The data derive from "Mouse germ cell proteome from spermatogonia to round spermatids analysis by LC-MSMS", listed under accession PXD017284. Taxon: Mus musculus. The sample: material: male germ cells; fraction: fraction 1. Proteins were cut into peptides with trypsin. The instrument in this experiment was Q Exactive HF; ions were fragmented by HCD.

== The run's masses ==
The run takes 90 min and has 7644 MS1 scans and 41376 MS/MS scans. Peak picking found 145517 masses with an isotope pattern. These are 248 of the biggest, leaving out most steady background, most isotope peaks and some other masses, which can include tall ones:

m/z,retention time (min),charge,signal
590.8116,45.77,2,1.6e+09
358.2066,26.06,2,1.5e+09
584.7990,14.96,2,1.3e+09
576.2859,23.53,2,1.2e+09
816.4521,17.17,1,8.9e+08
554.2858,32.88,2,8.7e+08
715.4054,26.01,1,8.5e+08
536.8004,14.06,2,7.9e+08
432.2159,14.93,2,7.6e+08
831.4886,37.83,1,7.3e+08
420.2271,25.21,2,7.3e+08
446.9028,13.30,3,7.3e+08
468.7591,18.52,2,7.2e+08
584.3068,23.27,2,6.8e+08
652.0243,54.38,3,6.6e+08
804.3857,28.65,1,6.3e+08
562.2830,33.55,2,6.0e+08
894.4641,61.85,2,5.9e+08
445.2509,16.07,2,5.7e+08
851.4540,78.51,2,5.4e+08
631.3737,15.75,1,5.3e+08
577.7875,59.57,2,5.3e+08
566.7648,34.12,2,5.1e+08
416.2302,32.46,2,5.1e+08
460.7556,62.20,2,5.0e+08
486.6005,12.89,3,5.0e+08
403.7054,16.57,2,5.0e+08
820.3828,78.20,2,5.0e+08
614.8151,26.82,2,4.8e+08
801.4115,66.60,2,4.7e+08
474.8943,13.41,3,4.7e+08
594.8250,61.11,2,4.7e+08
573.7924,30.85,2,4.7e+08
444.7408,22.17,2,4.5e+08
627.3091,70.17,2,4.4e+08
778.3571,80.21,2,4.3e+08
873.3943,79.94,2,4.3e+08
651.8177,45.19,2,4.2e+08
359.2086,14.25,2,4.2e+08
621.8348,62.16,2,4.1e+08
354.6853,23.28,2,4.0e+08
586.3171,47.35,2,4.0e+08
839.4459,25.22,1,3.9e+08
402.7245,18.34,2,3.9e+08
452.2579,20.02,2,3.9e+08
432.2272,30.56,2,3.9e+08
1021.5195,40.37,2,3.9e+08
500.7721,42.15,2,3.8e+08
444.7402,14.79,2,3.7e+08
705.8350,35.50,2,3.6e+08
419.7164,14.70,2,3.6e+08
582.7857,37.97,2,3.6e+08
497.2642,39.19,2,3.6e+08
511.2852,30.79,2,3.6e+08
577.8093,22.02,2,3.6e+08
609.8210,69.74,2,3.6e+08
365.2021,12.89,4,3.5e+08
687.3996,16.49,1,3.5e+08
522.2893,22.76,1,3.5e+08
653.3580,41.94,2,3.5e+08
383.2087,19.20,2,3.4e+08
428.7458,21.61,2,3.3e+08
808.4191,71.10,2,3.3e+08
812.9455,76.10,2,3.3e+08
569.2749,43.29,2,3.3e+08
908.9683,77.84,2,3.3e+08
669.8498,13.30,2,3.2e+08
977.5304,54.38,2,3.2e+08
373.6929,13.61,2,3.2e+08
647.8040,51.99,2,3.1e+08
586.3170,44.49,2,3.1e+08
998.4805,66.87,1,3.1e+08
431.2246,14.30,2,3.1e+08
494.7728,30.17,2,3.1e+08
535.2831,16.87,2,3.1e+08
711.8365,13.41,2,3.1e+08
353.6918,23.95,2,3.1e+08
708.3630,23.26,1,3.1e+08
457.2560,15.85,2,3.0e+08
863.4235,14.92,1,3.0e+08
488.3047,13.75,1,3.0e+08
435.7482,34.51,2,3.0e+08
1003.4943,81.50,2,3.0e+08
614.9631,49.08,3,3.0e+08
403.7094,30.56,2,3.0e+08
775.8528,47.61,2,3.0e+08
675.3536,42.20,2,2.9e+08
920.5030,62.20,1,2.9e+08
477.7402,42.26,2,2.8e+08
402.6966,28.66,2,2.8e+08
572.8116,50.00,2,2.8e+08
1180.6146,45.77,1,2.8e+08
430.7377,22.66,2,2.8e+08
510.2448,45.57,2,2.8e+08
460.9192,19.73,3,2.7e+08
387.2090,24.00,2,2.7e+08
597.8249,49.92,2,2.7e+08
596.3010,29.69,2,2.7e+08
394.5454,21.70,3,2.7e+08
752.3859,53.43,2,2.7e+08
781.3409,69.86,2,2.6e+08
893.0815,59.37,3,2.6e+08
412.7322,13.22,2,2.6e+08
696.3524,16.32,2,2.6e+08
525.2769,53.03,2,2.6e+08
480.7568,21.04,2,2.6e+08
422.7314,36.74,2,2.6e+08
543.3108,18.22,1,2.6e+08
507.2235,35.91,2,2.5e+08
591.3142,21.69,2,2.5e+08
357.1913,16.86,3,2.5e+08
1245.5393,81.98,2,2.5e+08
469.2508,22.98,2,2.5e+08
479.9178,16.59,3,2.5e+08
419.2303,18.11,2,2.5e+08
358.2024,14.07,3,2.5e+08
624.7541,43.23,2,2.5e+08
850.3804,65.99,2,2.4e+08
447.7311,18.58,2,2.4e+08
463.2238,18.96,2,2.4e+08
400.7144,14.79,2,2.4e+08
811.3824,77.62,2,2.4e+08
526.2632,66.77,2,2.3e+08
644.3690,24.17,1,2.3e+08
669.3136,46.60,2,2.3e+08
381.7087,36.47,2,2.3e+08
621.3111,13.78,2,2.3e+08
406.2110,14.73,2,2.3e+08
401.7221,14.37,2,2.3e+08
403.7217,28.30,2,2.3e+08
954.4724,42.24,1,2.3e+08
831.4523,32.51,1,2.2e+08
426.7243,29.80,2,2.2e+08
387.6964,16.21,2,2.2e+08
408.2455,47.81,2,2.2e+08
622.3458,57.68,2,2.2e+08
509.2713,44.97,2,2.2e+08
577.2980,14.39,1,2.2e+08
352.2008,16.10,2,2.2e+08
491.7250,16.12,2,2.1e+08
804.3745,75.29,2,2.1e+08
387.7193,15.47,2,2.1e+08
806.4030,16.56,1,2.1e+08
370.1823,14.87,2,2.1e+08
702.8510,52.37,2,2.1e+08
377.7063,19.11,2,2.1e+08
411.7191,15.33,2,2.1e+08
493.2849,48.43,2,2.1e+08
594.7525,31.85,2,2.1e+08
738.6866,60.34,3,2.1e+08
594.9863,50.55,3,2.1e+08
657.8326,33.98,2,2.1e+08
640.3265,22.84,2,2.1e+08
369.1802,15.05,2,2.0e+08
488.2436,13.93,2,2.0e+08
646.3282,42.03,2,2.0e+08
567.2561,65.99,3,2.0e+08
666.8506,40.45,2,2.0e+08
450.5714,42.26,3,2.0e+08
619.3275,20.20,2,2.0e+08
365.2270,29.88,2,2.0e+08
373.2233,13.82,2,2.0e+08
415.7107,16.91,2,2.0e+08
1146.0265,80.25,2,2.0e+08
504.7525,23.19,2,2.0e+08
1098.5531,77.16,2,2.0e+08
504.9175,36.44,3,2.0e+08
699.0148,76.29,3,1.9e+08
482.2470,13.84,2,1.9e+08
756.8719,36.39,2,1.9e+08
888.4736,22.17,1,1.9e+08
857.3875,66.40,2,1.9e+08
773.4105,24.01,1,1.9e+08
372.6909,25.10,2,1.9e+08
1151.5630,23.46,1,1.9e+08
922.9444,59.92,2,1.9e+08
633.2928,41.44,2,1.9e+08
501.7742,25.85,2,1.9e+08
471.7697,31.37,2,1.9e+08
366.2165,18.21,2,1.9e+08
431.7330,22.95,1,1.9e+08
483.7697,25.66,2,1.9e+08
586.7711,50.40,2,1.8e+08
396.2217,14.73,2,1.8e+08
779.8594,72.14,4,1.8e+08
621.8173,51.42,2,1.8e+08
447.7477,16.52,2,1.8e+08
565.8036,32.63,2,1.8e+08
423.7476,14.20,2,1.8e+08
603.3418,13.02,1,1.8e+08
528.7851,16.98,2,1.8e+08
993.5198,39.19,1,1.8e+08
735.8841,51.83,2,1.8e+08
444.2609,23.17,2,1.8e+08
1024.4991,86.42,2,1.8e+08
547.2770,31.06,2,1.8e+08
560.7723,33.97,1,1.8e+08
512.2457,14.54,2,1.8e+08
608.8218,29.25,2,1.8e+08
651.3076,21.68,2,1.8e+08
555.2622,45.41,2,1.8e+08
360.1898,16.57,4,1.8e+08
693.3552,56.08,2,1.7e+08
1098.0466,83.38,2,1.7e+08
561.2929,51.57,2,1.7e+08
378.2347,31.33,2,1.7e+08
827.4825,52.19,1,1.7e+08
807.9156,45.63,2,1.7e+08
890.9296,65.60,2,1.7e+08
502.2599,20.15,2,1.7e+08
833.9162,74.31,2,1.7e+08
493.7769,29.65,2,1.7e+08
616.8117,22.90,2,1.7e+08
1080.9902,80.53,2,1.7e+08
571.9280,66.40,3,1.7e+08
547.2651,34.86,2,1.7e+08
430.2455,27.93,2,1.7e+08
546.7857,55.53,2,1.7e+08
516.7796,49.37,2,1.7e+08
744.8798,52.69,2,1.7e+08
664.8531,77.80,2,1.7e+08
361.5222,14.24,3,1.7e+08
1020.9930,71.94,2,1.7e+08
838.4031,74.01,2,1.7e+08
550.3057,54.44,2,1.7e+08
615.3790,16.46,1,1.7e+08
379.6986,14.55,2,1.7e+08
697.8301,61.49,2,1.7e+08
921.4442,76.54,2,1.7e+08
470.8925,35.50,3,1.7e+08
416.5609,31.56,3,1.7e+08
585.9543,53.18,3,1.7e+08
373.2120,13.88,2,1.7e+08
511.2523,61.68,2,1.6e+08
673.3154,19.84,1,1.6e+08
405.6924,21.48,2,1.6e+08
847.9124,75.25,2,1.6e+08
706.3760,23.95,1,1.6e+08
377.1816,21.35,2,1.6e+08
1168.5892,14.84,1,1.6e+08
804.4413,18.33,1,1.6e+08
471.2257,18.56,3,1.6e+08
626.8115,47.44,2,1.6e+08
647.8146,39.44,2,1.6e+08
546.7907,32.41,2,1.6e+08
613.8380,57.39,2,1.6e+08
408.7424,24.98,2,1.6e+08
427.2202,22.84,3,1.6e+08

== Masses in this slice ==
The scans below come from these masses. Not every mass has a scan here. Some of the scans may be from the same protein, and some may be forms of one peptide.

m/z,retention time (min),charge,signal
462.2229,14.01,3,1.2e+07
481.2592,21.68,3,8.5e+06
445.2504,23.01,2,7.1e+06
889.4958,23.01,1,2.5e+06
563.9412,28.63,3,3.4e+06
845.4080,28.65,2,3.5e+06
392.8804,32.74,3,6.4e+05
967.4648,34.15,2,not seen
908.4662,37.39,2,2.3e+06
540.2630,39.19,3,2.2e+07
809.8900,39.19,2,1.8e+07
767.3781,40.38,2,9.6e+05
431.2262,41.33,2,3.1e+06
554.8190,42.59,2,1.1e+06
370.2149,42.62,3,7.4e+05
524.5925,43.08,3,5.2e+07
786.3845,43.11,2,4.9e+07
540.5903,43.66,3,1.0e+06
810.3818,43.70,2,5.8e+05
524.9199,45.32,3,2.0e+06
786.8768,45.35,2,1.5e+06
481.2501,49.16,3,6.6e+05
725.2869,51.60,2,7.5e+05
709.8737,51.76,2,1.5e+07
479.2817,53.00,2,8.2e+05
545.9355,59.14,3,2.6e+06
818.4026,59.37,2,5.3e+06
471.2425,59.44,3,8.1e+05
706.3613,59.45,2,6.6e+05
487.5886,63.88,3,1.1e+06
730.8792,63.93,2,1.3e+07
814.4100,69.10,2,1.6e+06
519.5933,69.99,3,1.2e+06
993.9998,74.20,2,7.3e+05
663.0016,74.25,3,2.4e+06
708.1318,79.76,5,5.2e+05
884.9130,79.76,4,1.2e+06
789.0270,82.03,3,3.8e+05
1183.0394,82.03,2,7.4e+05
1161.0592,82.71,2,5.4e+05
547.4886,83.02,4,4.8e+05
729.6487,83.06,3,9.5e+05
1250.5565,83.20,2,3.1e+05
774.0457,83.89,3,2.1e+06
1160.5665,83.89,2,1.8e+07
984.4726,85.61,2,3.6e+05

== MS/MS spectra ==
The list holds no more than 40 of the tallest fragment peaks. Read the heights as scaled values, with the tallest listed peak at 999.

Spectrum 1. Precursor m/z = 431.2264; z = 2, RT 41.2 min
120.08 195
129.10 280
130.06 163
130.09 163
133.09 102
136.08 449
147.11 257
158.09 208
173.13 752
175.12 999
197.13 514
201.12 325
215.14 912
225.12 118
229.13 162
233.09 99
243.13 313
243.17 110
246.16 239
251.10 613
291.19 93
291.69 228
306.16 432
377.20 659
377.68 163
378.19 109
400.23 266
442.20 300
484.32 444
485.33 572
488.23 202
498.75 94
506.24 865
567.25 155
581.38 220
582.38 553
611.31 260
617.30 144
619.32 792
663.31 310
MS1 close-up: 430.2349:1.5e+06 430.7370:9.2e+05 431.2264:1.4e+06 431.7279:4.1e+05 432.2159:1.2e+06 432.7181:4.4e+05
Peak labels: 175.12 y1 +R, 246.16 y2 +A, 377.20 y3 +M, 506.24 y4 +E, 619.32 y5 +L, 243.13 b2 +EL, 158.09 y1-17, 229.13 y2-17, 488.23 y4-18, 225.12 b2-18, 215.14 a2
Assignment: ELLEMAR (very high, 99%)
Source protein: Interferon regulatory factor 3 (Irf3, P70671)

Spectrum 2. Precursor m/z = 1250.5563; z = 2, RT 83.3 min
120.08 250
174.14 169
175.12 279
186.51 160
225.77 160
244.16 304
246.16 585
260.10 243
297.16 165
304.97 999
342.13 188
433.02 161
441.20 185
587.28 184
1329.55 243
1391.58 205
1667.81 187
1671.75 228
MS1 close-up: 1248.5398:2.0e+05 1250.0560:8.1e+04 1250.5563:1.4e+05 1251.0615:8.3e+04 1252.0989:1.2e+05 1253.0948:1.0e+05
Peak labels: 175.12 y1 +R, 246.16 y2 +A, 587.28 y5 +EPD, 1329.55 y11, 1671.75 y14 +TQI, 260.10 b2 +VC[Carbamidomethyl], 342.13 internal PDE, 441.20 internal PDEV, 120.08 imm(F)
Assignment: VC[Carbamidomethyl]QPDEVTQIFFGFEDEPDAR as its M+1 isotope (high, 90%)
Source protein: NFX1-type zinc finger-containing protein 1 (Znfx1, Q8R151)

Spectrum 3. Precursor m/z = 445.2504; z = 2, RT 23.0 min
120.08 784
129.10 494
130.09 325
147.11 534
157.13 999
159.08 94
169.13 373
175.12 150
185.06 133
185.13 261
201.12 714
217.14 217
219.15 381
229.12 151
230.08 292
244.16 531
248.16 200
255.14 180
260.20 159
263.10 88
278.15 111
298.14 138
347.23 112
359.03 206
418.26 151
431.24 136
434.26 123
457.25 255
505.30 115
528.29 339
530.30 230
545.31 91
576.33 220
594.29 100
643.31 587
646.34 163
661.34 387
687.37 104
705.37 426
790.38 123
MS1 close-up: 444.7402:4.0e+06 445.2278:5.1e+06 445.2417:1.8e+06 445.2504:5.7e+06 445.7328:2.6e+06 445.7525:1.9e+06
Peak labels: 147.11 y1 +K, 260.20 y2 +L, 347.23 y3 +S, 434.26 y4 +S, 505.30 y5 +A, 576.33 y6 +A, 705.37 y7 +E, 185.13 b2 +AI, 129.10 y1-18, 130.09 y1-17, 687.37 y7-18, 157.13 a2
Assignment: AIEAASSLK (very high, 99%)
Source protein: Histone-lysine N-methyltransferase NSD2 (Nsd2, Q8BVE8)

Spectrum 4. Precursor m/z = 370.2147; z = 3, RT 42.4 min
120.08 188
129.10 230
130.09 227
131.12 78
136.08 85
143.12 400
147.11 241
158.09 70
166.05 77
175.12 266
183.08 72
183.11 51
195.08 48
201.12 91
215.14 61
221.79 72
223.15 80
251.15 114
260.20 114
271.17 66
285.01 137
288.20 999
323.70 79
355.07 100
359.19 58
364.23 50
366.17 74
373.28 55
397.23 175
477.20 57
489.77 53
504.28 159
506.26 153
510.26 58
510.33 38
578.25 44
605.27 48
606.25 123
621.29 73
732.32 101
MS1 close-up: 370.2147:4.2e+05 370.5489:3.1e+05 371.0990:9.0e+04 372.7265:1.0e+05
Peak labels: 147.11 y1 +K, 260.20 y2 +L, 373.28 y3 +I, 510.33 y4 +H, 129.10 y1-18, 130.09 y1-17, 489.77 y8-17^2
Assignment: LQEDLHILK (high, 90%)
Source protein: NFX1-type zinc finger-containing protein 1 (Znfx1, Q8R151)

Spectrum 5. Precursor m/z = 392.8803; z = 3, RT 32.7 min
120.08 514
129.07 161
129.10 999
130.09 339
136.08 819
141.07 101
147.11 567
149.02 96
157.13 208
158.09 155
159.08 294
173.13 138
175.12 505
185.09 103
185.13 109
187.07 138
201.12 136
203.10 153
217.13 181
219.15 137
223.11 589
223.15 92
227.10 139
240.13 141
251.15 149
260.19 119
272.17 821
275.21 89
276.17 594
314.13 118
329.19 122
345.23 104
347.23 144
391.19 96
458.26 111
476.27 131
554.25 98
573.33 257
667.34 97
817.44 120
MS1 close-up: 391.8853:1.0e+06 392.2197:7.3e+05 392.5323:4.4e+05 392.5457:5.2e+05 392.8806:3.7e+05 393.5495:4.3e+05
Peak labels: 147.11 y1 +K, 260.19 y2 +L, 347.23 y3 +S, 476.27 y4 +E, 573.33 y5 +P, 817.44 y7 +PF, 129.10 y1-18, 130.09 y1-17, 458.26 y4-18, 203.10 a2, 314.13 internal PES, 120.08 imm(F)
Assignment: TEKPFPESLK as its M+1 isotope (very high, 99%)
Source protein: Histone-lysine N-methyltransferase NSD2 (Nsd2, Q8BVE8)

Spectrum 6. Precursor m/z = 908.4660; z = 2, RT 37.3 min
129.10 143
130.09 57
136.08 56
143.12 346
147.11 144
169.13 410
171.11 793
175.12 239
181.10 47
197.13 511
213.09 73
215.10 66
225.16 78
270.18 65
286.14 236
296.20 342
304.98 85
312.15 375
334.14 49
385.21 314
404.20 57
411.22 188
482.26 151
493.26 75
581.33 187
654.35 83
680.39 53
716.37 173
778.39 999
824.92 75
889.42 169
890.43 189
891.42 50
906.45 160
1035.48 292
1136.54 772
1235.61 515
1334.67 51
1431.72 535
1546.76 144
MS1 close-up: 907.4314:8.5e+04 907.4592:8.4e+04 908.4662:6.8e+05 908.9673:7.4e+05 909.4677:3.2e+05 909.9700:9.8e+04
Peak labels: 147.11 y1 +K, 493.26 y5, 778.39 y8 +PST, 906.45 y9 +Q, 1035.48 y10 +E, 1136.54 y11 +T, 1235.61 y12 +V, 1334.67 y13 +V, 1431.72 y14 +P, 716.37 y14^2, 1546.76 y15 +D, 171.11 b2 +VA, 270.18 b3 +V, 385.21 b4 +D, 482.26 b5 +P, 581.33 b6 +V, 680.39 b7 +V, 129.10 y1-18, 130.09 y1-17, 889.42 y9-17, 143.12 a2, 169.13 internal PV-28, 197.13 internal PV, 213.09 internal DP, 215.10 internal VD, 286.14 internal AVD, 296.20 internal PVV, 312.15 internal VDP, 411.22 internal VDPV, 654.35 internal PVVTEQ
Assignment: VAVDPVVTEQPSTSSATK (very high, 99%)
Source protein: PH-interacting protein (Phip, Q8VDD9)

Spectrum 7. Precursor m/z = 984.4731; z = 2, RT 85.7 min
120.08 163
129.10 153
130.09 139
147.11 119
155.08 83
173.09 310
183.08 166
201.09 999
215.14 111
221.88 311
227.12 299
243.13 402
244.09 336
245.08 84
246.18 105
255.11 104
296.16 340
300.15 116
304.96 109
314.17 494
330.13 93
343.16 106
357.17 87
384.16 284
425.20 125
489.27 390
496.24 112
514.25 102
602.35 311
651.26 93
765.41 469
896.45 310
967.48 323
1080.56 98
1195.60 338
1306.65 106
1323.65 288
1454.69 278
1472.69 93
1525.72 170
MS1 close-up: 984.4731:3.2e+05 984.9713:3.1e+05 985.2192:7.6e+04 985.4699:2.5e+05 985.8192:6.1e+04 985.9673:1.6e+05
Peak labels: 147.11 y1 +K, 246.18 y2 +V, 489.27 y4 +NE, 602.35 y5 +I, 765.41 y6 +Y, 896.45 y7 +M, 967.48 y8 +A, 1080.56 y9 +L, 1195.60 y10 +D, 1323.65 y11 +Q, 1454.69 y12 +M, 1525.72 y13 +A, 201.09 b2 +EA, 314.17 b3 +L, 514.25 b5 +EA, 129.10 y1-18, 130.09 y1-17, 1306.65 y11-17, 183.08 b2-18, 296.16 b3-18, 425.20 b4-18, 496.24 b5-18, 173.09 a2, 215.14 internal LE-28, 243.13 internal LE, 244.09 internal QD, 300.15 internal DLA, 343.16 internal NEV, 357.17 internal QDL
Assignment: EALEAMQDLAMYINEVK (very high, 99%)
Source protein: Guanine nucleotide exchange factor VAV2 (Vav2, Q60992)

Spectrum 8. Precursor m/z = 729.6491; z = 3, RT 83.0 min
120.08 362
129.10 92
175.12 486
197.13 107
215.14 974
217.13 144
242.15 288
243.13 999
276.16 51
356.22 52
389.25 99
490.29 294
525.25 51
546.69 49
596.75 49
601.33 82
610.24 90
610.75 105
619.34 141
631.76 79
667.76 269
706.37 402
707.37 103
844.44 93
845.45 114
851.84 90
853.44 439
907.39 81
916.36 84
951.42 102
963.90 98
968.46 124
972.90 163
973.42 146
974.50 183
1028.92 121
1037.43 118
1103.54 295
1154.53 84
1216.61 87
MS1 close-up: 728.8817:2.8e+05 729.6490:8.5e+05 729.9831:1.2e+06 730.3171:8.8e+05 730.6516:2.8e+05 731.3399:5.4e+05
Peak labels: 175.12 y1 +R, 276.16 y2 +T, 389.25 y3 +L, 490.29 y4 +T, 619.34 y5 +E, 706.37 y6 +S, 853.44 y7 +F, 968.46 y8 +D, 1154.53 y10 +GE, 851.84 y14^2, 916.36 y15^2 +E, 972.90 y16^2 +I, 1037.43 y17^2 +E, 243.13 b2 +IE, 356.22 b3 +I, 601.33 y5-18, 963.90 y16-18^2, 1028.92 y17-17^2, 215.14 a2, 120.08 imm(F)
Assignment: IEIESFFEGEDFSETLTR, carrying a calcium ion in place of two protons (+37.947 Da) at an undetermined site (high, 90%)
Source protein: Endoplasmic reticulum chaperone BiP (Hspa5, P20029)

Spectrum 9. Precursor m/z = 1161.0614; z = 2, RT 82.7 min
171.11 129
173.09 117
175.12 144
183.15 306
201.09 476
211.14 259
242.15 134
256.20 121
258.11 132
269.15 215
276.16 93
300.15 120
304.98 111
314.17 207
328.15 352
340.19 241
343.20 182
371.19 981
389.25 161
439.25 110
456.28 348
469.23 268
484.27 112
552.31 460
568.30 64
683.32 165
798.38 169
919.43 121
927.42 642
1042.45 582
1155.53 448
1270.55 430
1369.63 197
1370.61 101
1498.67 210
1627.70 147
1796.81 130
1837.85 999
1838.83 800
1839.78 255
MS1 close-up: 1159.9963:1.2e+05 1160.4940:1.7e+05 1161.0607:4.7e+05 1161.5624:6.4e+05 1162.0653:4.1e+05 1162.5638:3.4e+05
Peak labels: 175.12 y1 +R, 276.16 y2 +T, 389.25 y3 +L, 552.31 y4 +Y, 798.38 y6 +MD, 927.42 y7 +E, 1042.45 y8 +N[Deamidated], 1155.53 y9 +L, 1270.55 y10 +D, 1369.63 y11 +V, 1498.67 y12 +E, 1627.70 y13 +E, 1837.85 y15 +PL, 919.43 y15^2, 201.09 b2 +AE, 314.17 b3 +L, 371.19 b4 +G, 484.27 b5 +I, 173.09 a2, 343.20 a4, 456.28 a5, 171.11 internal LG, 183.15 internal IP-28, 211.14 internal IP, 300.15 internal ELG, 340.19 internal PLE, 469.23 internal PLEE, 568.30 internal PLEEV, 683.32 internal PLEEVD
Assignment: AELGIPLEEVDLN[Deamidated]EMDYLTR (very high, 99%)
Source protein: Isopentenyl-diphosphate Delta-isomerase 1 (Idi1, P58044)

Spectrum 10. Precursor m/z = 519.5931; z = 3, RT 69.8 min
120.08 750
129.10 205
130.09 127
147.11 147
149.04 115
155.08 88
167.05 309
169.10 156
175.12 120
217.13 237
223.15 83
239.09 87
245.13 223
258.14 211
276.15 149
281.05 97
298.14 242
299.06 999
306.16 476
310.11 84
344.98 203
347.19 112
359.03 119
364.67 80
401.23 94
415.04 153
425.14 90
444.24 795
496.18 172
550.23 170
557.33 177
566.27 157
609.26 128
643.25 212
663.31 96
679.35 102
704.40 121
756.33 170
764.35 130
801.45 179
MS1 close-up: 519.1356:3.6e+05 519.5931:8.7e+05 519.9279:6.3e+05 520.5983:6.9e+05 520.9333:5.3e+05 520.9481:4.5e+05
Peak labels: 147.11 y1 +K, 276.15 y2 +E, 347.19 y3 +A, 444.24 y4 +P, 557.33 y5 +L, 704.40 y6 +F, 801.45 y7 +P, 401.23 y7^2, 643.25 b6, 756.33 b7 +L, 129.10 y1-18, 130.09 y1-17, 258.14 y2-18, 298.14 internal PAE, 310.11 internal N[Deamidated]GH, 425.14 internal N[Deamidated]GHD, 120.08 imm(F)
Assignment: FN[Deamidated]GHDALPFLPAEK (high, 90%)
Source protein: Histone-lysine N-methyltransferase NSD2 (Nsd2, Q8BVE8)

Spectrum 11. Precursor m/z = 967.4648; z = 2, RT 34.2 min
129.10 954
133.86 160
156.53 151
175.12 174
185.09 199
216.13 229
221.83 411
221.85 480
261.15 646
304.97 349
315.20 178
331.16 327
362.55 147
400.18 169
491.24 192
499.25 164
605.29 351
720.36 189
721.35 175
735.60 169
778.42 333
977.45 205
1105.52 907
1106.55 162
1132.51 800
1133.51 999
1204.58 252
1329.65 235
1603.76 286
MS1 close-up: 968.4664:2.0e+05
Peak labels: 261.15 y2 +NK, 491.24 y4 +TE, 605.29 y5 +N, 977.45 y8 +C[Carbamidomethyl]IV, 1105.52 y10 +GA, 1204.58 y11 +V, 1603.76 y15, 216.13 b2 +SK, 331.16 b3 +D, 1329.65 b13, 129.10 y1-18, 400.18 internal PSSQ, 499.25 internal PSSQV
Assignment: SKDPSSQVGAC[Carbamidomethyl]IVNTENK (high, 90%)
Source protein: Deoxycytidylate deaminase (Dctd, Q8K2D6)

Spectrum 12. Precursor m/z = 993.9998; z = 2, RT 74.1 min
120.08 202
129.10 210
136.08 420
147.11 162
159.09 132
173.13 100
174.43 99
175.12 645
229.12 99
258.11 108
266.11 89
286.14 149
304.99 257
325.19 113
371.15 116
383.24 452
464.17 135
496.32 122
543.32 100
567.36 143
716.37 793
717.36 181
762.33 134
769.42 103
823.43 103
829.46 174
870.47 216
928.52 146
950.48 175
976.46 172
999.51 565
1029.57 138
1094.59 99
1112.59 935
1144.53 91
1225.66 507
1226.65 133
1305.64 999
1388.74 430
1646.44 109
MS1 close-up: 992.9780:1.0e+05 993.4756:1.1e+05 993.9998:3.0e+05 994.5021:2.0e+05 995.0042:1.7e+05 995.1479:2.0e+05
Peak labels: 147.11 y1 +K, 383.24 y3 +HV, 496.32 y4 +L, 567.36 y5 +A, 769.42 y7 +SD, 870.47 y8 +T, 999.51 y9 +E, 1112.59 y10 +L, 1225.66 y11 +I, 1388.74 y12 +Y, 229.12 b2 +VE, 286.14 b3 +G, 762.33 b7, 129.10 y1-18, 1094.59 y10-18, 136.08 imm(Y)
Assignment: VEGPSEYILETSDALHVK (very high, 99%)
Source protein: SH2B adapter protein 1 (Sh2b1, Q91ZM2)

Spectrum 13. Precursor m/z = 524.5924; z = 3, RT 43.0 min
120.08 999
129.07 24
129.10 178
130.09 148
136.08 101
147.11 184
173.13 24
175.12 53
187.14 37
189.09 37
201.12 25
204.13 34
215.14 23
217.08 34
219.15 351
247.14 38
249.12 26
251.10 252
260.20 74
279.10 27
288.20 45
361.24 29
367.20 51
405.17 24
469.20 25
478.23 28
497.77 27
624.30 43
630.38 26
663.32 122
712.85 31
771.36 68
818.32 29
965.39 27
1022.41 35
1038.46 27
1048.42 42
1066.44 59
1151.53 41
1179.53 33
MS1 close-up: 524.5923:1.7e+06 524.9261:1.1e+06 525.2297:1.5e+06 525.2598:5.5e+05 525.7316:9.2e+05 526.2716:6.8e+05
Peak labels: 147.11 y1 +K, 260.20 y2 +L, 361.24 y3 +T, 497.77 y8^2, 663.32 y11^2 +SED, 712.85 y12^2 +V, 247.14 b2 +FV, 129.10 y1-18, 130.09 y1-17, 219.15 a2, 187.14 internal TL-28, 189.09 internal SE-28, 215.14 internal TL, 217.08 internal SE, 249.12 internal TF, 120.08 imm(F)
Assignment: FVSEDDRNTFTLK (very high, 99%)
Source protein: Heat shock 70 kDa protein 4 (Hspa4, Q61316)

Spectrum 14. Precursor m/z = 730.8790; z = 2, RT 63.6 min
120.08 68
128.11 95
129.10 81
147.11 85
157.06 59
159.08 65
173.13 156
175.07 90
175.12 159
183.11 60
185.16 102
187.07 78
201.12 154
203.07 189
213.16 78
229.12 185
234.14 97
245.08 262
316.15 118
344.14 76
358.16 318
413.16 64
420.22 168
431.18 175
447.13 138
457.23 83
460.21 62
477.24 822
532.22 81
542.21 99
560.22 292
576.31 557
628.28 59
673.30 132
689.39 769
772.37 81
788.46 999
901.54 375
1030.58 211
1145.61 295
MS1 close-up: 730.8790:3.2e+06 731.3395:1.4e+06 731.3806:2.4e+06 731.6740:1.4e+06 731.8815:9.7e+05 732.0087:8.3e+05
Peak labels: 175.12 y1 +R, 420.22 y4 +GST, 477.24 y5 +G, 576.31 y6 +V, 689.39 y7 +L, 788.46 y8 +V, 901.54 y9 +I, 1030.58 y10 +E, 1145.61 y11 +D, 203.07 b2 +SD, 316.15 b3 +I, 431.18 b4 +D, 560.22 b5 +E, 673.30 b6 +I, 772.37 b7 +V, 460.21 y5-17, 413.16 b4-18, 542.21 b5-18, 175.07 a2, 532.22 a5, 185.16 internal IV-28, 201.12 internal DI-28, 213.16 internal IV, 229.12 internal DI, 245.08 internal DE, 344.14 internal DID, 358.16 internal IDE, 457.23 internal DEIV
Assignment: SDIDEIVLVGGSTR (very high, 99%)
Source protein: Endoplasmic reticulum chaperone BiP (Hspa5, P20029)

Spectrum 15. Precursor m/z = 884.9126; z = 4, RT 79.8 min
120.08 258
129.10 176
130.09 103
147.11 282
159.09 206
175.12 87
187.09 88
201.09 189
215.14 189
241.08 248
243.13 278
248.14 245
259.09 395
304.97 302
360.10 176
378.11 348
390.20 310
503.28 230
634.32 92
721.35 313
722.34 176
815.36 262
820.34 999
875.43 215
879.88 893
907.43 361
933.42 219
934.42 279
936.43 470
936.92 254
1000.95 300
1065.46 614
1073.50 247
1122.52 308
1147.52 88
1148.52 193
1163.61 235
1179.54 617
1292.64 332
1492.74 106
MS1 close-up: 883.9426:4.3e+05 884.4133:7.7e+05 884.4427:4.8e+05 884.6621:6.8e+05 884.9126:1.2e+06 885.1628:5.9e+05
Peak labels: 147.11 y1 +K, 390.20 y3 +NE, 503.28 y4 +L, 634.32 y5 +M, 721.35 y6 +S, 907.43 y7 +W, 1122.52 y9 +SQ, 1179.54 y10 +G, 1292.64 y11 +L, 1073.50 b9, 722.34 b13^2, 815.36 b15^2 +GE, 879.88 b16^2 +E, 936.43 b17^2 +I, 1000.95 b18^2 +E, 1065.46 b19^2 +E, 129.10 y1-18, 130.09 y1-17, 187.09 y3-17^2, 201.09 internal AE, 215.14 internal EI-28, 241.08 internal EE-18, 243.13 internal EI, 259.09 internal EE, 159.09 imm(W)
Assignment: HRDEVVAEHPDASGEEIEELLGSQWSMLNEK as its M+2 isotope (very high, 99%)
Source protein: Histone-lysine N-methyltransferase NSD2 (Nsd2, Q8BVE8)

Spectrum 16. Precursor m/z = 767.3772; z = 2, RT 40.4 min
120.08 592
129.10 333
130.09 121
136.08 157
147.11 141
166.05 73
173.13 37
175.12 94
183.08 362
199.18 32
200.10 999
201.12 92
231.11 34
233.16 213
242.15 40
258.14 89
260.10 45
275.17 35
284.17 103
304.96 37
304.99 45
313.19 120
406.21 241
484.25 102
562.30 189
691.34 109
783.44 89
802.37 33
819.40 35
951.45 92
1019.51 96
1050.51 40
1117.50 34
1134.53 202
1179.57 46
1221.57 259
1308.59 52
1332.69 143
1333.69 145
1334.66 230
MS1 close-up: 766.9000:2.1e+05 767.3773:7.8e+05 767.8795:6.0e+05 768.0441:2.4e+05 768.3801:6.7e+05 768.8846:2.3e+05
Peak labels: 147.11 y1 +K, 275.17 y2 +Q, 406.21 y3 +M, 562.30 y5 +GV, 691.34 y6 +E, 819.40 y7 +Q, 1019.51 y9 +SL, 1134.53 y10 +N[Deamidated], 1221.57 y11 +S, 1334.66 y12 +L, 200.10 b2 +AQ, 313.19 b3 +L, 129.10 y1-18, 130.09 y1-17, 258.14 y2-17, 802.37 y7-17, 183.08 b2-17, 173.13 internal LS-28, 201.12 internal LS, 231.11 internal VM, 242.15 internal QL, 260.10 internal MQ
Assignment: AQLSN[Deamidated]SLQEGVMQK (very high, 99%)
Source protein: Histone-lysine N-methyltransferase NSD2 (Nsd2, Q8BVE8)

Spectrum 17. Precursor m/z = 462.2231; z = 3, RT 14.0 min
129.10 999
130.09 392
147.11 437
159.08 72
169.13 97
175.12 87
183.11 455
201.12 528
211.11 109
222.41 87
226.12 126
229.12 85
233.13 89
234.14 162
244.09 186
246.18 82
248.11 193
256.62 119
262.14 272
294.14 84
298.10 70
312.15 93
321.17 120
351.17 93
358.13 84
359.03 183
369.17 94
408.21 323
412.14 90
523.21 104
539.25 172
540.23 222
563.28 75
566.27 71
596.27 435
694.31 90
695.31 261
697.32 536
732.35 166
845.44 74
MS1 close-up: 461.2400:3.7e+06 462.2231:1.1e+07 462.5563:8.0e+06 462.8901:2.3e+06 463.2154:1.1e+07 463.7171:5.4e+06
Peak labels: 147.11 y1 +K, 262.14 y2 +D, 732.35 y6, 845.44 y7 +L, 540.23 b4, 129.10 y1-18, 130.09 y1-17, 226.12 b2-17, 523.21 b4-17, 358.13 internal NEN, 412.14 internal NC[Carbamidomethyl]H
Assignment: KNC[Carbamidomethyl]HLNENIDK (high, 90%)
Source protein: Isopentenyl-diphosphate Delta-isomerase 1 (Idi1, P58044)

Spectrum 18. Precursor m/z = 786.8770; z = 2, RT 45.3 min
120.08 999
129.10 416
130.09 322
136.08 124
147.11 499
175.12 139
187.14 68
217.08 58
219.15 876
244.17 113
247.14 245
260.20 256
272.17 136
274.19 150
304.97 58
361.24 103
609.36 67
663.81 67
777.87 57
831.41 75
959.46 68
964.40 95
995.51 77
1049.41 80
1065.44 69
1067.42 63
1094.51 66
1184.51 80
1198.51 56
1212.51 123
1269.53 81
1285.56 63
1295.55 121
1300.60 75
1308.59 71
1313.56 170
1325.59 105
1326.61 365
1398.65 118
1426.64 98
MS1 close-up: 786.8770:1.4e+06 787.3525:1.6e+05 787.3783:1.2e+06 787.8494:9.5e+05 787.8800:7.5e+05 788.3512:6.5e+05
Relative to scan 13, this peptide measures about 0.98 Da heavier. Recurring here: that scan's b2, y1, y2 and y3. Moved by the same mass, divided by the ion's charge: scan 13's y11^2 to 663.81.
Peak labels: 147.11 y1 +K, 260.20 y2 +L, 361.24 y3 +T, 609.36 y5 +TF, 995.51 y8 +DRN[Deamidated], 1326.61 y11 +SED, 663.81 y11^2, 247.14 b2 +FV, 964.40 b8, 1065.44 b9 +T, 1212.51 b10 +F, 1313.56 b11 +T, 1426.64 b12 +L, 129.10 y1-18, 130.09 y1-17, 1308.59 y11-18, 1295.55 b11-18, 219.15 a2, 1184.51 a10, 1285.56 a11, 1398.65 a12, 777.87 prec-18^2, 217.08 internal SE, 120.08 imm(F)
Assignment: FVSEDDRN[Deamidated]TFTLK (very high, 98%)
Source protein: Heat shock 70 kDa protein 4 (Hspa4, Q61316)

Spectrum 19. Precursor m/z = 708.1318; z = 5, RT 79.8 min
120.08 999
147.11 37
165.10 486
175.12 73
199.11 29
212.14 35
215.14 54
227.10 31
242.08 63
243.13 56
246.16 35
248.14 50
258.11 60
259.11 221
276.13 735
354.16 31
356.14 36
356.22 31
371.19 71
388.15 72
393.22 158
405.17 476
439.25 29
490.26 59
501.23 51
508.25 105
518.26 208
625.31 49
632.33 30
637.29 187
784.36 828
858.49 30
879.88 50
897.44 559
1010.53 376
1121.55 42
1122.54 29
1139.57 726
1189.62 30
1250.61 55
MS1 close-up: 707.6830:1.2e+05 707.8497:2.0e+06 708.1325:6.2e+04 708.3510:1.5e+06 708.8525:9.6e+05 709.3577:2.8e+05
Peak labels: nothing assigned
Assignment: unknown

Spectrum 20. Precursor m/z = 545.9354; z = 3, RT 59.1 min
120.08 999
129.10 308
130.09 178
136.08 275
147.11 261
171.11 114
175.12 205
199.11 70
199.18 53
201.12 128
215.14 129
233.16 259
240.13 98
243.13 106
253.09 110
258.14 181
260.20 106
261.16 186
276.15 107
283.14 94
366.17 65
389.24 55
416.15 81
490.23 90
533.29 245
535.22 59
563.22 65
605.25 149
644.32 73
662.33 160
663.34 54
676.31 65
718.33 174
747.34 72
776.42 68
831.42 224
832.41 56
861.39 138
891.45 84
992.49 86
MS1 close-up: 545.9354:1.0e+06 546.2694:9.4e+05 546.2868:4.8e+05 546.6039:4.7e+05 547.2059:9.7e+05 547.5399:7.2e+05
Peak labels: 147.11 y1 +K, 276.15 y2 +E, 389.24 y3 +L, 533.29 y5 +GS, 662.33 y6 +E, 663.34 y12^2, 563.22 b4, 676.31 b5 +L, 747.34 b6 +A, 861.39 b7 +N, 129.10 y1-18, 130.09 y1-17, 258.14 y2-18, 644.32 y6-18, 283.14 a2, 535.22 a4, 201.12 internal SL, 215.14 internal LE-28, 243.13 internal LE, 253.09 internal DH, 366.17 internal DHL, 416.15 internal YDH, 120.08 imm(F), 136.08 imm(Y)
Assignment: FYDHLANLEGSLEK (very high, 99%)
Source protein: NFX1-type zinc finger-containing protein 1 (Znfx1, Q8R151)

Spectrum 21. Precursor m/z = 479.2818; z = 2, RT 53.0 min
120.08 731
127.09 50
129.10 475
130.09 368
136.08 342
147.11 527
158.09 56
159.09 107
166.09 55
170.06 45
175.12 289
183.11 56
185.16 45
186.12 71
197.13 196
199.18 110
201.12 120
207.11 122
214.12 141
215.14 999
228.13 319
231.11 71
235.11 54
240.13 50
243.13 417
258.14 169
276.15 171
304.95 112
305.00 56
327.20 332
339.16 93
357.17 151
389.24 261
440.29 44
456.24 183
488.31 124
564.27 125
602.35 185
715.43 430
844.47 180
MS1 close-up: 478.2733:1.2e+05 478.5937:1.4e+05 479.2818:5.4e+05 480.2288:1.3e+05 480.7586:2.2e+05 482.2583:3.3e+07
Peak labels: 147.11 y1 +K, 276.15 y2 +E, 389.24 y3 +L, 488.31 y4 +V, 602.35 y5 +N, 715.43 y6 +I, 844.47 y7 +E, 243.13 b2 +LE, 129.10 y1-18, 130.09 y1-17, 258.14 y2-18, 215.14 a2, 186.12 internal NV-28, 214.12 internal NV, 228.13 internal IN, 327.20 internal INV, 339.16 internal EIN-18, 357.17 internal EIN, 440.29 internal INVL, 456.24 internal EINV
Assignment: LEINVLEK (very high, 99%)
Source protein: Secretory carrier-associated membrane protein (Gm45927, B2M0S2)

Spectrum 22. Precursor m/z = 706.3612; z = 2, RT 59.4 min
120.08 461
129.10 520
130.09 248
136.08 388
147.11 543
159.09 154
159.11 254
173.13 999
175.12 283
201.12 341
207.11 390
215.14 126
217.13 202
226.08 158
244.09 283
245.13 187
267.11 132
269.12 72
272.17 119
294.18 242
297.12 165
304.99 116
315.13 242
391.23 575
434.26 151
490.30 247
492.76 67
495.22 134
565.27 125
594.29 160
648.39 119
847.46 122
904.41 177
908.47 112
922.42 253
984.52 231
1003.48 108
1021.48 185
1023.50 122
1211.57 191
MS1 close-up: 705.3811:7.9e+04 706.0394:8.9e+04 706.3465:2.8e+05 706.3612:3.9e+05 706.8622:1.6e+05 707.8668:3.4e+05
Peak labels: 147.11 y1 +K, 294.18 y2 +F, 391.23 y3 +P, 490.30 y4 +V, 847.46 y7 +ELD, 984.52 y8 +H, 492.76 y8^2, 244.09 b2 +EN, 315.13 b3 +A, 565.27 b5 +LH, 922.42 b8 +ELD, 1021.48 b9 +V, 129.10 y1-18, 130.09 y1-17, 226.08 b2-18, 297.12 b3-18, 904.41 b8-18, 1003.48 b9-18, 217.13 internal PF-28, 245.13 internal PF, 267.11 internal HE, 495.22 internal HELD, 120.08 imm(F)
Assignment: ENALHELDVPFK (very high, 99%)
Source protein: Intermembrane lipid transfer protein VPS13A (Vps13a, Q5H8C4)

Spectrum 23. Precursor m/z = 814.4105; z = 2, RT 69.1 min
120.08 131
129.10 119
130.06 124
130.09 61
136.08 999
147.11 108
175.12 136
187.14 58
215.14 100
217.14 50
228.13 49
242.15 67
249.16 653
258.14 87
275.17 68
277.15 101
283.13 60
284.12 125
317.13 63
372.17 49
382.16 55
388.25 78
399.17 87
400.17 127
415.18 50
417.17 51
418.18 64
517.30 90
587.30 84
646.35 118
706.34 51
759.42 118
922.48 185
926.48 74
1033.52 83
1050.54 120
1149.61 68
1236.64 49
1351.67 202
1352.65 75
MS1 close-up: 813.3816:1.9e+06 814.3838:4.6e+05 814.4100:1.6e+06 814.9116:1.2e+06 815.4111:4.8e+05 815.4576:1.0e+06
Peak labels: 147.11 y1 +K, 275.17 y2 +Q, 388.25 y3 +L, 517.30 y4 +E, 759.42 y6 +IE, 922.48 y7 +Y, 1050.54 y8 +Q, 1149.61 y9 +V, 1236.64 y10 +S, 1351.67 y11 +N[Deamidated], 277.15 b2 +YL, 706.34 b6, 129.10 y1-18, 130.09 y1-17, 258.14 y2-17, 1033.52 y8-17, 249.16 a2, 228.13 internal VQ, 242.15 internal LQ, 372.17 internal IEE, 136.08 imm(Y)
Assignment: YLN[Deamidated]SVQYIEELQK (very high, 99%)
Source protein: Ras-specific guanine nucleotide-releasing factor RalGPS2 (Ralgps2, Q9ERD6)

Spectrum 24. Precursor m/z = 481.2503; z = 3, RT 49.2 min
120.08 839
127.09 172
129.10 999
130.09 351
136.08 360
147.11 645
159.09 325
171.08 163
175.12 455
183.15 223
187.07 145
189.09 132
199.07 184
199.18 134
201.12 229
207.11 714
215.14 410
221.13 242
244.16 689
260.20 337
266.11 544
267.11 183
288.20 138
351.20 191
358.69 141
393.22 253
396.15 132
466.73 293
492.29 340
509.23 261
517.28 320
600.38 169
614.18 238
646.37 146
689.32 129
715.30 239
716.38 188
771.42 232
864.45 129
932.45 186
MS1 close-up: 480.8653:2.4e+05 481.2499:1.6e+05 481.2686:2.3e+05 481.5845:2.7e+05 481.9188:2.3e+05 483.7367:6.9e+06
Peak labels: 175.12 y1 +R, 393.22 y3 +AF, 492.29 y4 +V, 716.38 y6 +SH, 358.69 y6^2, 932.45 y8 +SE, 466.73 y8^2, 187.07 b2 +EG, 266.11 b3-18, 120.08 imm(F)
Assignment: EGPLLSESHVAFR (very high, 99%)
Source protein: Nuclear receptor subfamily 2 group C member 1 (Nr2c1, Q505F1)
Apparently also in the isolation window: HEELMLGDPC[Carbamidomethyl]LK, 3+, precursor 481.23. Ions: 147.11 y1, 260.20 y2, 267.11 b2, 396.15 b3, 509.23 b4, 517.28 y4, 689.32 y6

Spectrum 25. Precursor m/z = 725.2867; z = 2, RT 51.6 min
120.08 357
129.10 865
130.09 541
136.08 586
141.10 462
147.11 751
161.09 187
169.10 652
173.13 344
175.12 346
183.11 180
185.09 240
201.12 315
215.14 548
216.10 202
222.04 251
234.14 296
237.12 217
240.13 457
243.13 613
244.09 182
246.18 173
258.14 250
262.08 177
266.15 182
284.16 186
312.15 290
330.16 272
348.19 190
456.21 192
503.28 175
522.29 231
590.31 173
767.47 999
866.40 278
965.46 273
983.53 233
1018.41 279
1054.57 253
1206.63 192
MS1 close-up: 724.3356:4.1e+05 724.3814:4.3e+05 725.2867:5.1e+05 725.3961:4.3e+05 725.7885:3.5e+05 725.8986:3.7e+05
Peak labels: 147.11 y1 +K, 234.14 y2 +S, 348.19 y3 +N, 1018.41 y8, 129.10 y1-18, 130.09 y1-17, 161.09 a2
Assignment: STNEAMEWMNSK, carrying a sodium ion in place of a proton (+21.982 Da) at an undetermined site (low, 40%)
Source protein: Heat shock 70 kDa protein 4 (Hspa4, Q61316), if the peptide is right

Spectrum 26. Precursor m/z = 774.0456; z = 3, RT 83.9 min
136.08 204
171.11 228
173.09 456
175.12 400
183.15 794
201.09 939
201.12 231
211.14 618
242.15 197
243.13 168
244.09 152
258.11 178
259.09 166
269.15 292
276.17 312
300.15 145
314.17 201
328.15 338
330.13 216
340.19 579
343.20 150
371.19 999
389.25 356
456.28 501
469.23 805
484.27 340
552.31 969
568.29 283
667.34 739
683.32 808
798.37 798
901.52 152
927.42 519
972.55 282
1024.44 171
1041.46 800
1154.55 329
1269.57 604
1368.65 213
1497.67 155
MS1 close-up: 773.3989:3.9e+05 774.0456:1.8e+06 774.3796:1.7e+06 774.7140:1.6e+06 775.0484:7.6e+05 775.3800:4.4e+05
Compared with scan 9, the neutral mass is about 0.99 Da lighter. Recurring here: that scan's b4, b5, y1, y2, y3, y4, y6 and y7. Shifted by that mass: that scan's y8 to 1041.46, y9 to 1154.55, y10 to 1269.57, y11 to 1368.65, y12 to 1497.67.
Peak labels: 175.12 y1 +R, 276.17 y2 +T, 389.25 y3 +L, 552.31 y4 +Y, 667.34 y5 +D, 798.37 y6 +M, 927.42 y7 +E, 1041.46 y8 +N, 1154.55 y9 +L, 1269.57 y10 +D, 1368.65 y11 +V, 1497.67 y12 +E, 201.09 b2 +AE, 314.17 b3 +L, 371.19 b4 +G, 484.27 b5 +I, 1024.44 y8-17, 173.09 a2, 343.20 a4, 456.28 a5, 171.11 internal LG, 183.15 internal IP-28, 211.14 internal IP, 243.13 internal EL, 244.09 internal NE, 259.09 internal EE, 300.15 internal ELG, 340.19 internal PLE, 469.23 internal PLEE, 568.29 internal PLEEV, 683.32 internal PLEEVD, 136.08 imm(Y)
Assignment: AELGIPLEEVDLNEMDYLTR (very high, 99%)
Source protein: Isopentenyl-diphosphate Delta-isomerase 1 (Idi1, P58044)

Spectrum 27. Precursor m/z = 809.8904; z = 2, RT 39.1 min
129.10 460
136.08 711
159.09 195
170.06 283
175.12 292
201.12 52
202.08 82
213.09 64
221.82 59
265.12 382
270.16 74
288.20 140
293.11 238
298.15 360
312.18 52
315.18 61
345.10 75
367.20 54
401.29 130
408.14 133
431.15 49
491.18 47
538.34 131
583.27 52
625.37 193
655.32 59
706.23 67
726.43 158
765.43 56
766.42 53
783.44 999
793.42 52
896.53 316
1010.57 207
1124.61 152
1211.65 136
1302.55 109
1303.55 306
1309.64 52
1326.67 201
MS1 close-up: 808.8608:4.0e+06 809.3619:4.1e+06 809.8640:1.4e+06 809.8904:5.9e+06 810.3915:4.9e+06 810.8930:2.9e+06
Peak labels: 175.12 y1 +R, 288.20 y2 +L, 401.29 y3 +L, 538.34 y4 +H, 625.37 y5 +S, 726.43 y6 +T, 783.44 y7 +G, 896.53 y8 +L, 1010.57 y9 +N, 1124.61 y10 +N, 1211.65 y11 +S, 1326.67 y12 +D, 293.11 b2 +YE, 408.14 b3 +D, 765.43 y7-18, 766.42 y7-17, 1309.64 y12-17, 706.23 b6-17, 265.12 a2, 202.08 internal SN, 431.15 internal DSNN, 136.08 imm(Y)
Assignment: YEDSNNLGTSHLLR (very high, 99%)
Source protein: Cytochrome b-c1 complex subunit 2, mitochondrial (Uqcrc2, Q9DB77)

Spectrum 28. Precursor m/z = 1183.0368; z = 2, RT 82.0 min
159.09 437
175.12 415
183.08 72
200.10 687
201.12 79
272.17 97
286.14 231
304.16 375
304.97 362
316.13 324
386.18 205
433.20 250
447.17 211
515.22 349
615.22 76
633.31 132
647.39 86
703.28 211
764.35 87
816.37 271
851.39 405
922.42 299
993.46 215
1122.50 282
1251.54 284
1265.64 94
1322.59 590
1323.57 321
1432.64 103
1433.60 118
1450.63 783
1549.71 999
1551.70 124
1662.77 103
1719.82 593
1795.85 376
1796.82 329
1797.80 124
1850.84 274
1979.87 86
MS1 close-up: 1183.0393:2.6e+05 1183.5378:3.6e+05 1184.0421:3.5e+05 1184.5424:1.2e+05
Peak labels: 175.12 y1 +R, 304.16 y2 +E, 433.20 y3 +E, 633.31 y5 +SI, 764.35 y6 +M, 851.39 y7 +S, 922.42 y8 +A, 993.46 y9 +A, 1122.50 y10 +E, 1251.54 y11 +E, 1322.59 y12 +A, 1450.63 y13 +Q, 1549.71 y14 +V, 1662.77 y15 +I, 1719.82 y16 +G, 1850.84 y17 +M, 1979.87 y18 +E, 200.10 b2 +AQ, 386.18 b3 +W, 515.22 b4 +E, 703.28 b6 +MG, 816.37 b7 +I, 1432.64 y13-18, 1433.60 y13-17, 183.08 b2-17, 201.12 internal SI, 316.13 internal WE, 447.17 internal WEM, 159.09 imm(W)
Assignment: AQWEMGIVQAEEAASMSIEER (very high, 99%)
Source protein: Histone-lysine N-methyltransferase NSD2 (Nsd2, Q8BVE8)

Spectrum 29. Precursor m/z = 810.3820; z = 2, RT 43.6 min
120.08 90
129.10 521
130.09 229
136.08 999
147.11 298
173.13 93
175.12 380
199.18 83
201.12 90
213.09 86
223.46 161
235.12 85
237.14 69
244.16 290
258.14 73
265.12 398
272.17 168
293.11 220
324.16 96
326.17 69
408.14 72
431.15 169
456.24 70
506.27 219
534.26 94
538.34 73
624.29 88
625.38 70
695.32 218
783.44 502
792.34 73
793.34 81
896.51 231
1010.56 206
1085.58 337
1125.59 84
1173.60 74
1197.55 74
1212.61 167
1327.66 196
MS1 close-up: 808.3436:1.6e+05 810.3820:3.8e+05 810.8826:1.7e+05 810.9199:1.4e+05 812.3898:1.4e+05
Relative to scan 27, this peptide measures about 0.98 Da heavier. Shared peaks include that scan's b2, b3, y1, y4, y5, y7, y8 and y9. Shifted by that mass: that scan's y10 to 1125.59, y11 to 1212.61, y12 to 1327.66.
Peak labels: 175.12 y1 +R, 538.34 y4 +HLL, 625.38 y5 +S, 783.44 y7 +GT, 896.51 y8 +L, 1010.56 y9 +N, 1125.59 y10 +N[Deamidated], 1212.61 y11 +S, 1327.66 y12 +D, 293.11 b2 +YE, 408.14 b3 +D, 265.12 a2, 136.08 imm(Y)
Assignment: YEDSN[Deamidated]NLGTSHLLR (high, 95%)
Source protein: Cytochrome b-c1 complex subunit 2, mitochondrial (Uqcrc2, Q9DB77)

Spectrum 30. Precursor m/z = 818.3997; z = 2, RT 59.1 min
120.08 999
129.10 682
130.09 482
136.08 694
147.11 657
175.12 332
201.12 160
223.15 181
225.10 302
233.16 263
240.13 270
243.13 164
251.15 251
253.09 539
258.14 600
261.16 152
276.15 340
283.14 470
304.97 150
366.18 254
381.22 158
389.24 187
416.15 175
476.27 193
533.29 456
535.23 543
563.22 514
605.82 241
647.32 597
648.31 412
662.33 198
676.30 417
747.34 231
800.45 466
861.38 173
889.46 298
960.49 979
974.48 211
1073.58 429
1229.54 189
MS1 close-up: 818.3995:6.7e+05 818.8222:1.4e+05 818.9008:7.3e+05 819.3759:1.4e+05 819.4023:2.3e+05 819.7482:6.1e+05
Same neutral mass as scan 20, at another charge and at about the same time. The peaks in common include that scan's b5, b6, b7, y1, y2, y3, y5 and y6.
Peak labels: 147.11 y1 +K, 276.15 y2 +E, 389.24 y3 +L, 476.27 y4 +S, 533.29 y5 +G, 662.33 y6 +E, 889.46 y8 +NL, 960.49 y9 +A, 1073.58 y10 +L, 605.82 y11^2 +H, 563.22 b4, 676.30 b5 +L, 747.34 b6 +A, 861.38 b7 +N, 129.10 y1-18, 130.09 y1-17, 258.14 y2-18, 1229.54 b11-18, 283.14 a2, 535.23 a4, 648.31 a5, 201.12 internal SL, 223.15 internal HL-28, 225.10 internal DH-28, 243.13 internal LE, 251.15 internal HL, 253.09 internal DH, 366.18 internal DHL, 416.15 internal YDH, 120.08 imm(F), 136.08 imm(Y)
Assignment: FYDHLANLEGSLEK (very high, 99%)
Source protein: NFX1-type zinc finger-containing protein 1 (Znfx1, Q8R151)

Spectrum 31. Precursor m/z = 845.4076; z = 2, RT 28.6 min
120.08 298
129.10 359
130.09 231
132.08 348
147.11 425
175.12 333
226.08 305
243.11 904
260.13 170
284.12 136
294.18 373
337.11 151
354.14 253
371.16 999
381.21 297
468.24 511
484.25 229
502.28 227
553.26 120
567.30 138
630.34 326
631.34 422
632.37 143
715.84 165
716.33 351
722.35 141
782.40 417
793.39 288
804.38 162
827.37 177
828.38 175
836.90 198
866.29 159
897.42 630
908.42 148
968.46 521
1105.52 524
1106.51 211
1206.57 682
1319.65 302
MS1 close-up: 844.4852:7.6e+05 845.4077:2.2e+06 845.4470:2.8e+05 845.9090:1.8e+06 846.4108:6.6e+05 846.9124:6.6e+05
Peak labels: 147.11 y1 +K, 294.18 y2 +F, 381.21 y3 +S, 468.24 y4 +S, 782.40 y7 +NTV, 897.42 y8 +N[Deamidated], 968.46 y9 +A, 1105.52 y10 +H, 1206.57 y11 +T, 1319.65 y12 +I, 243.11 b2 +NQ, 371.16 b3 +Q, 484.25 b4 +I, 722.35 b6 +TH, 793.39 b7 +A, 908.42 b8 +N[Deamidated], 129.10 y1-18, 130.09 y1-17, 715.84 y13-17^2, 226.08 b2-17, 354.14 b3-17, 120.08 imm(F)
Assignment: NQQITHAN[Deamidated]NTVSSFK (very high, 99%)
Source protein: Heat shock protein 105 kDa (Hsph1, Q61699)

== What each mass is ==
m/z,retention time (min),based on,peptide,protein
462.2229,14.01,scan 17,KNC[Carbamidomethyl]HLNENIDK,Idi1
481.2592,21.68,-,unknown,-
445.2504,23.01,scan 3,AIEAASSLK,Nsd2
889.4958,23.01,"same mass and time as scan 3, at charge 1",AIEAASSLK,Nsd2
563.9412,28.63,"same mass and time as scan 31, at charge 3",NQQITHAN[Deamidated]NTVSSFK,Hsph1
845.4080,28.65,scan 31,NQQITHAN[Deamidated]NTVSSFK,Hsph1
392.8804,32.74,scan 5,TEKPFPESLK as its M+1 isotope,Nsd2
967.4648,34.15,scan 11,SKDPSSQVGAC[Carbamidomethyl]IVNTENK,Dctd
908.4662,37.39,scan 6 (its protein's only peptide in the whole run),VAVDPVVTEQPSTSSATK,Phip (rests on one peptide)
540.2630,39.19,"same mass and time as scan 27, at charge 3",YEDSNNLGTSHLLR,Uqcrc2
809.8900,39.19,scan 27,YEDSNNLGTSHLLR,Uqcrc2
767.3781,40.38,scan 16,AQLSN[Deamidated]SLQEGVMQK,Nsd2
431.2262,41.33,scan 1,ELLEMAR,Irf3
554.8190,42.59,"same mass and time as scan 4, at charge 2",LQEDLHILK,Znfx1
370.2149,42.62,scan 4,LQEDLHILK,Znfx1
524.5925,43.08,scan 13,FVSEDDRNTFTLK,Hspa4
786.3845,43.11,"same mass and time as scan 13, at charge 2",FVSEDDRNTFTLK,Hspa4
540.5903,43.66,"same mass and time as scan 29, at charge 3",YEDSN[Deamidated]NLGTSHLLR,Uqcrc2
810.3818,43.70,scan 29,YEDSN[Deamidated]NLGTSHLLR,Uqcrc2
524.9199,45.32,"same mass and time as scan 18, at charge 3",FVSEDDRN[Deamidated]TFTLK,Hspa4
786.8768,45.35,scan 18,FVSEDDRN[Deamidated]TFTLK,Hspa4
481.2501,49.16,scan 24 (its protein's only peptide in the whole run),EGPLLSESHVAFR,Nr2c1 (rests on one peptide)
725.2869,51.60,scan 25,STNEAMEWMNSK + a sodium ion in place of a proton (+21.982 Da) (site open) (only a guess),"Hspa4, if the peptide is right"
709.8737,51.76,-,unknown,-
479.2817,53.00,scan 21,LEINVLEK,Secretory carrier-associated membrane protein (B2M0S2)
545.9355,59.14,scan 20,FYDHLANLEGSLEK,Znfx1
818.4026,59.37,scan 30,FYDHLANLEGSLEK,Znfx1
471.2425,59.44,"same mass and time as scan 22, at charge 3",ENALHELDVPFK,Vps13a
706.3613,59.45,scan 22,ENALHELDVPFK,Vps13a
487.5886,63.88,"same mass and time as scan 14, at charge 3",SDIDEIVLVGGSTR,Hspa5
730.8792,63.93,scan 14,SDIDEIVLVGGSTR,Hspa5
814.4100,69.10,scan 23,YLN[Deamidated]SVQYIEELQK,Ralgps2
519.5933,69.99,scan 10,FN[Deamidated]GHDALPFLPAEK,Nsd2
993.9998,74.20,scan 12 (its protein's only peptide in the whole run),VEGPSEYILETSDALHVK,Sh2b1 (rests on one peptide)
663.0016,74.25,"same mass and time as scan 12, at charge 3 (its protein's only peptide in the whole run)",VEGPSEYILETSDALHVK,Sh2b1 (rests on one peptide)
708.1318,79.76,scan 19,unknown,-
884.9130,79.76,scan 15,HRDEVVAEHPDASGEEIEELLGSQWSMLNEK as its M+2 isotope,Nsd2
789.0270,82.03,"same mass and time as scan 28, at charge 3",AQWEMGIVQAEEAASMSIEER,Nsd2
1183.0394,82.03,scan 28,AQWEMGIVQAEEAASMSIEER,Nsd2
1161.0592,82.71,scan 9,AELGIPLEEVDLN[Deamidated]EMDYLTR,Idi1
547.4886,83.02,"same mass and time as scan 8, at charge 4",IEIESFFEGEDFSETLTR + a calcium ion in place of two protons (+37.947 Da) (site open),Hspa5
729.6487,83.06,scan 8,IEIESFFEGEDFSETLTR with a calcium ion in place of two protons (+37.947 Da) (unlocalised),Hspa5
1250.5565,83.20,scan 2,VC[Carbamidomethyl]QPDEVTQIFFGFEDEPDAR as its M+1 isotope,Znfx1
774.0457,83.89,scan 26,AELGIPLEEVDLNEMDYLTR,Idi1
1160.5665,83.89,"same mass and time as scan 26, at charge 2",AELGIPLEEVDLNEMDYLTR,Idi1
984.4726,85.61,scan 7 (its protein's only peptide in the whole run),EALEAMQDLAMYINEVK,Vav2 (rests on one peptide)

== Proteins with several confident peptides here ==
- Scans 2, 4, 20 and 30: 3 peptides of NFX1-type zinc finger-containing protein 1 (Znfx1, Q8R151). These scans cover residues 961-969, 1556-1576 and 1700-1713 of its 1909 residues.
- Scans 3, 5, 10, 15, 16 and 28: 6 peptides of Histone-lysine N-methyltransferase NSD2 (Nsd2, Q8BVE8). These scans cover residues 51-78, 320-340, 467-497, 574-582 and 1338-1347 of its 1365 residues.
- Scans 8 and 14: 2 peptides of Endoplasmic reticulum chaperone BiP (Hspa5, P20029). These scans cover residues 308-325 and 355-368 of its 655 residues.
- Scans 9, 17 and 26: 2 peptides of Isopentenyl-diphosphate Delta-isomerase 1 (Idi1, P58044). These scans cover residues 37-47 and 114-133 of its 227 residues.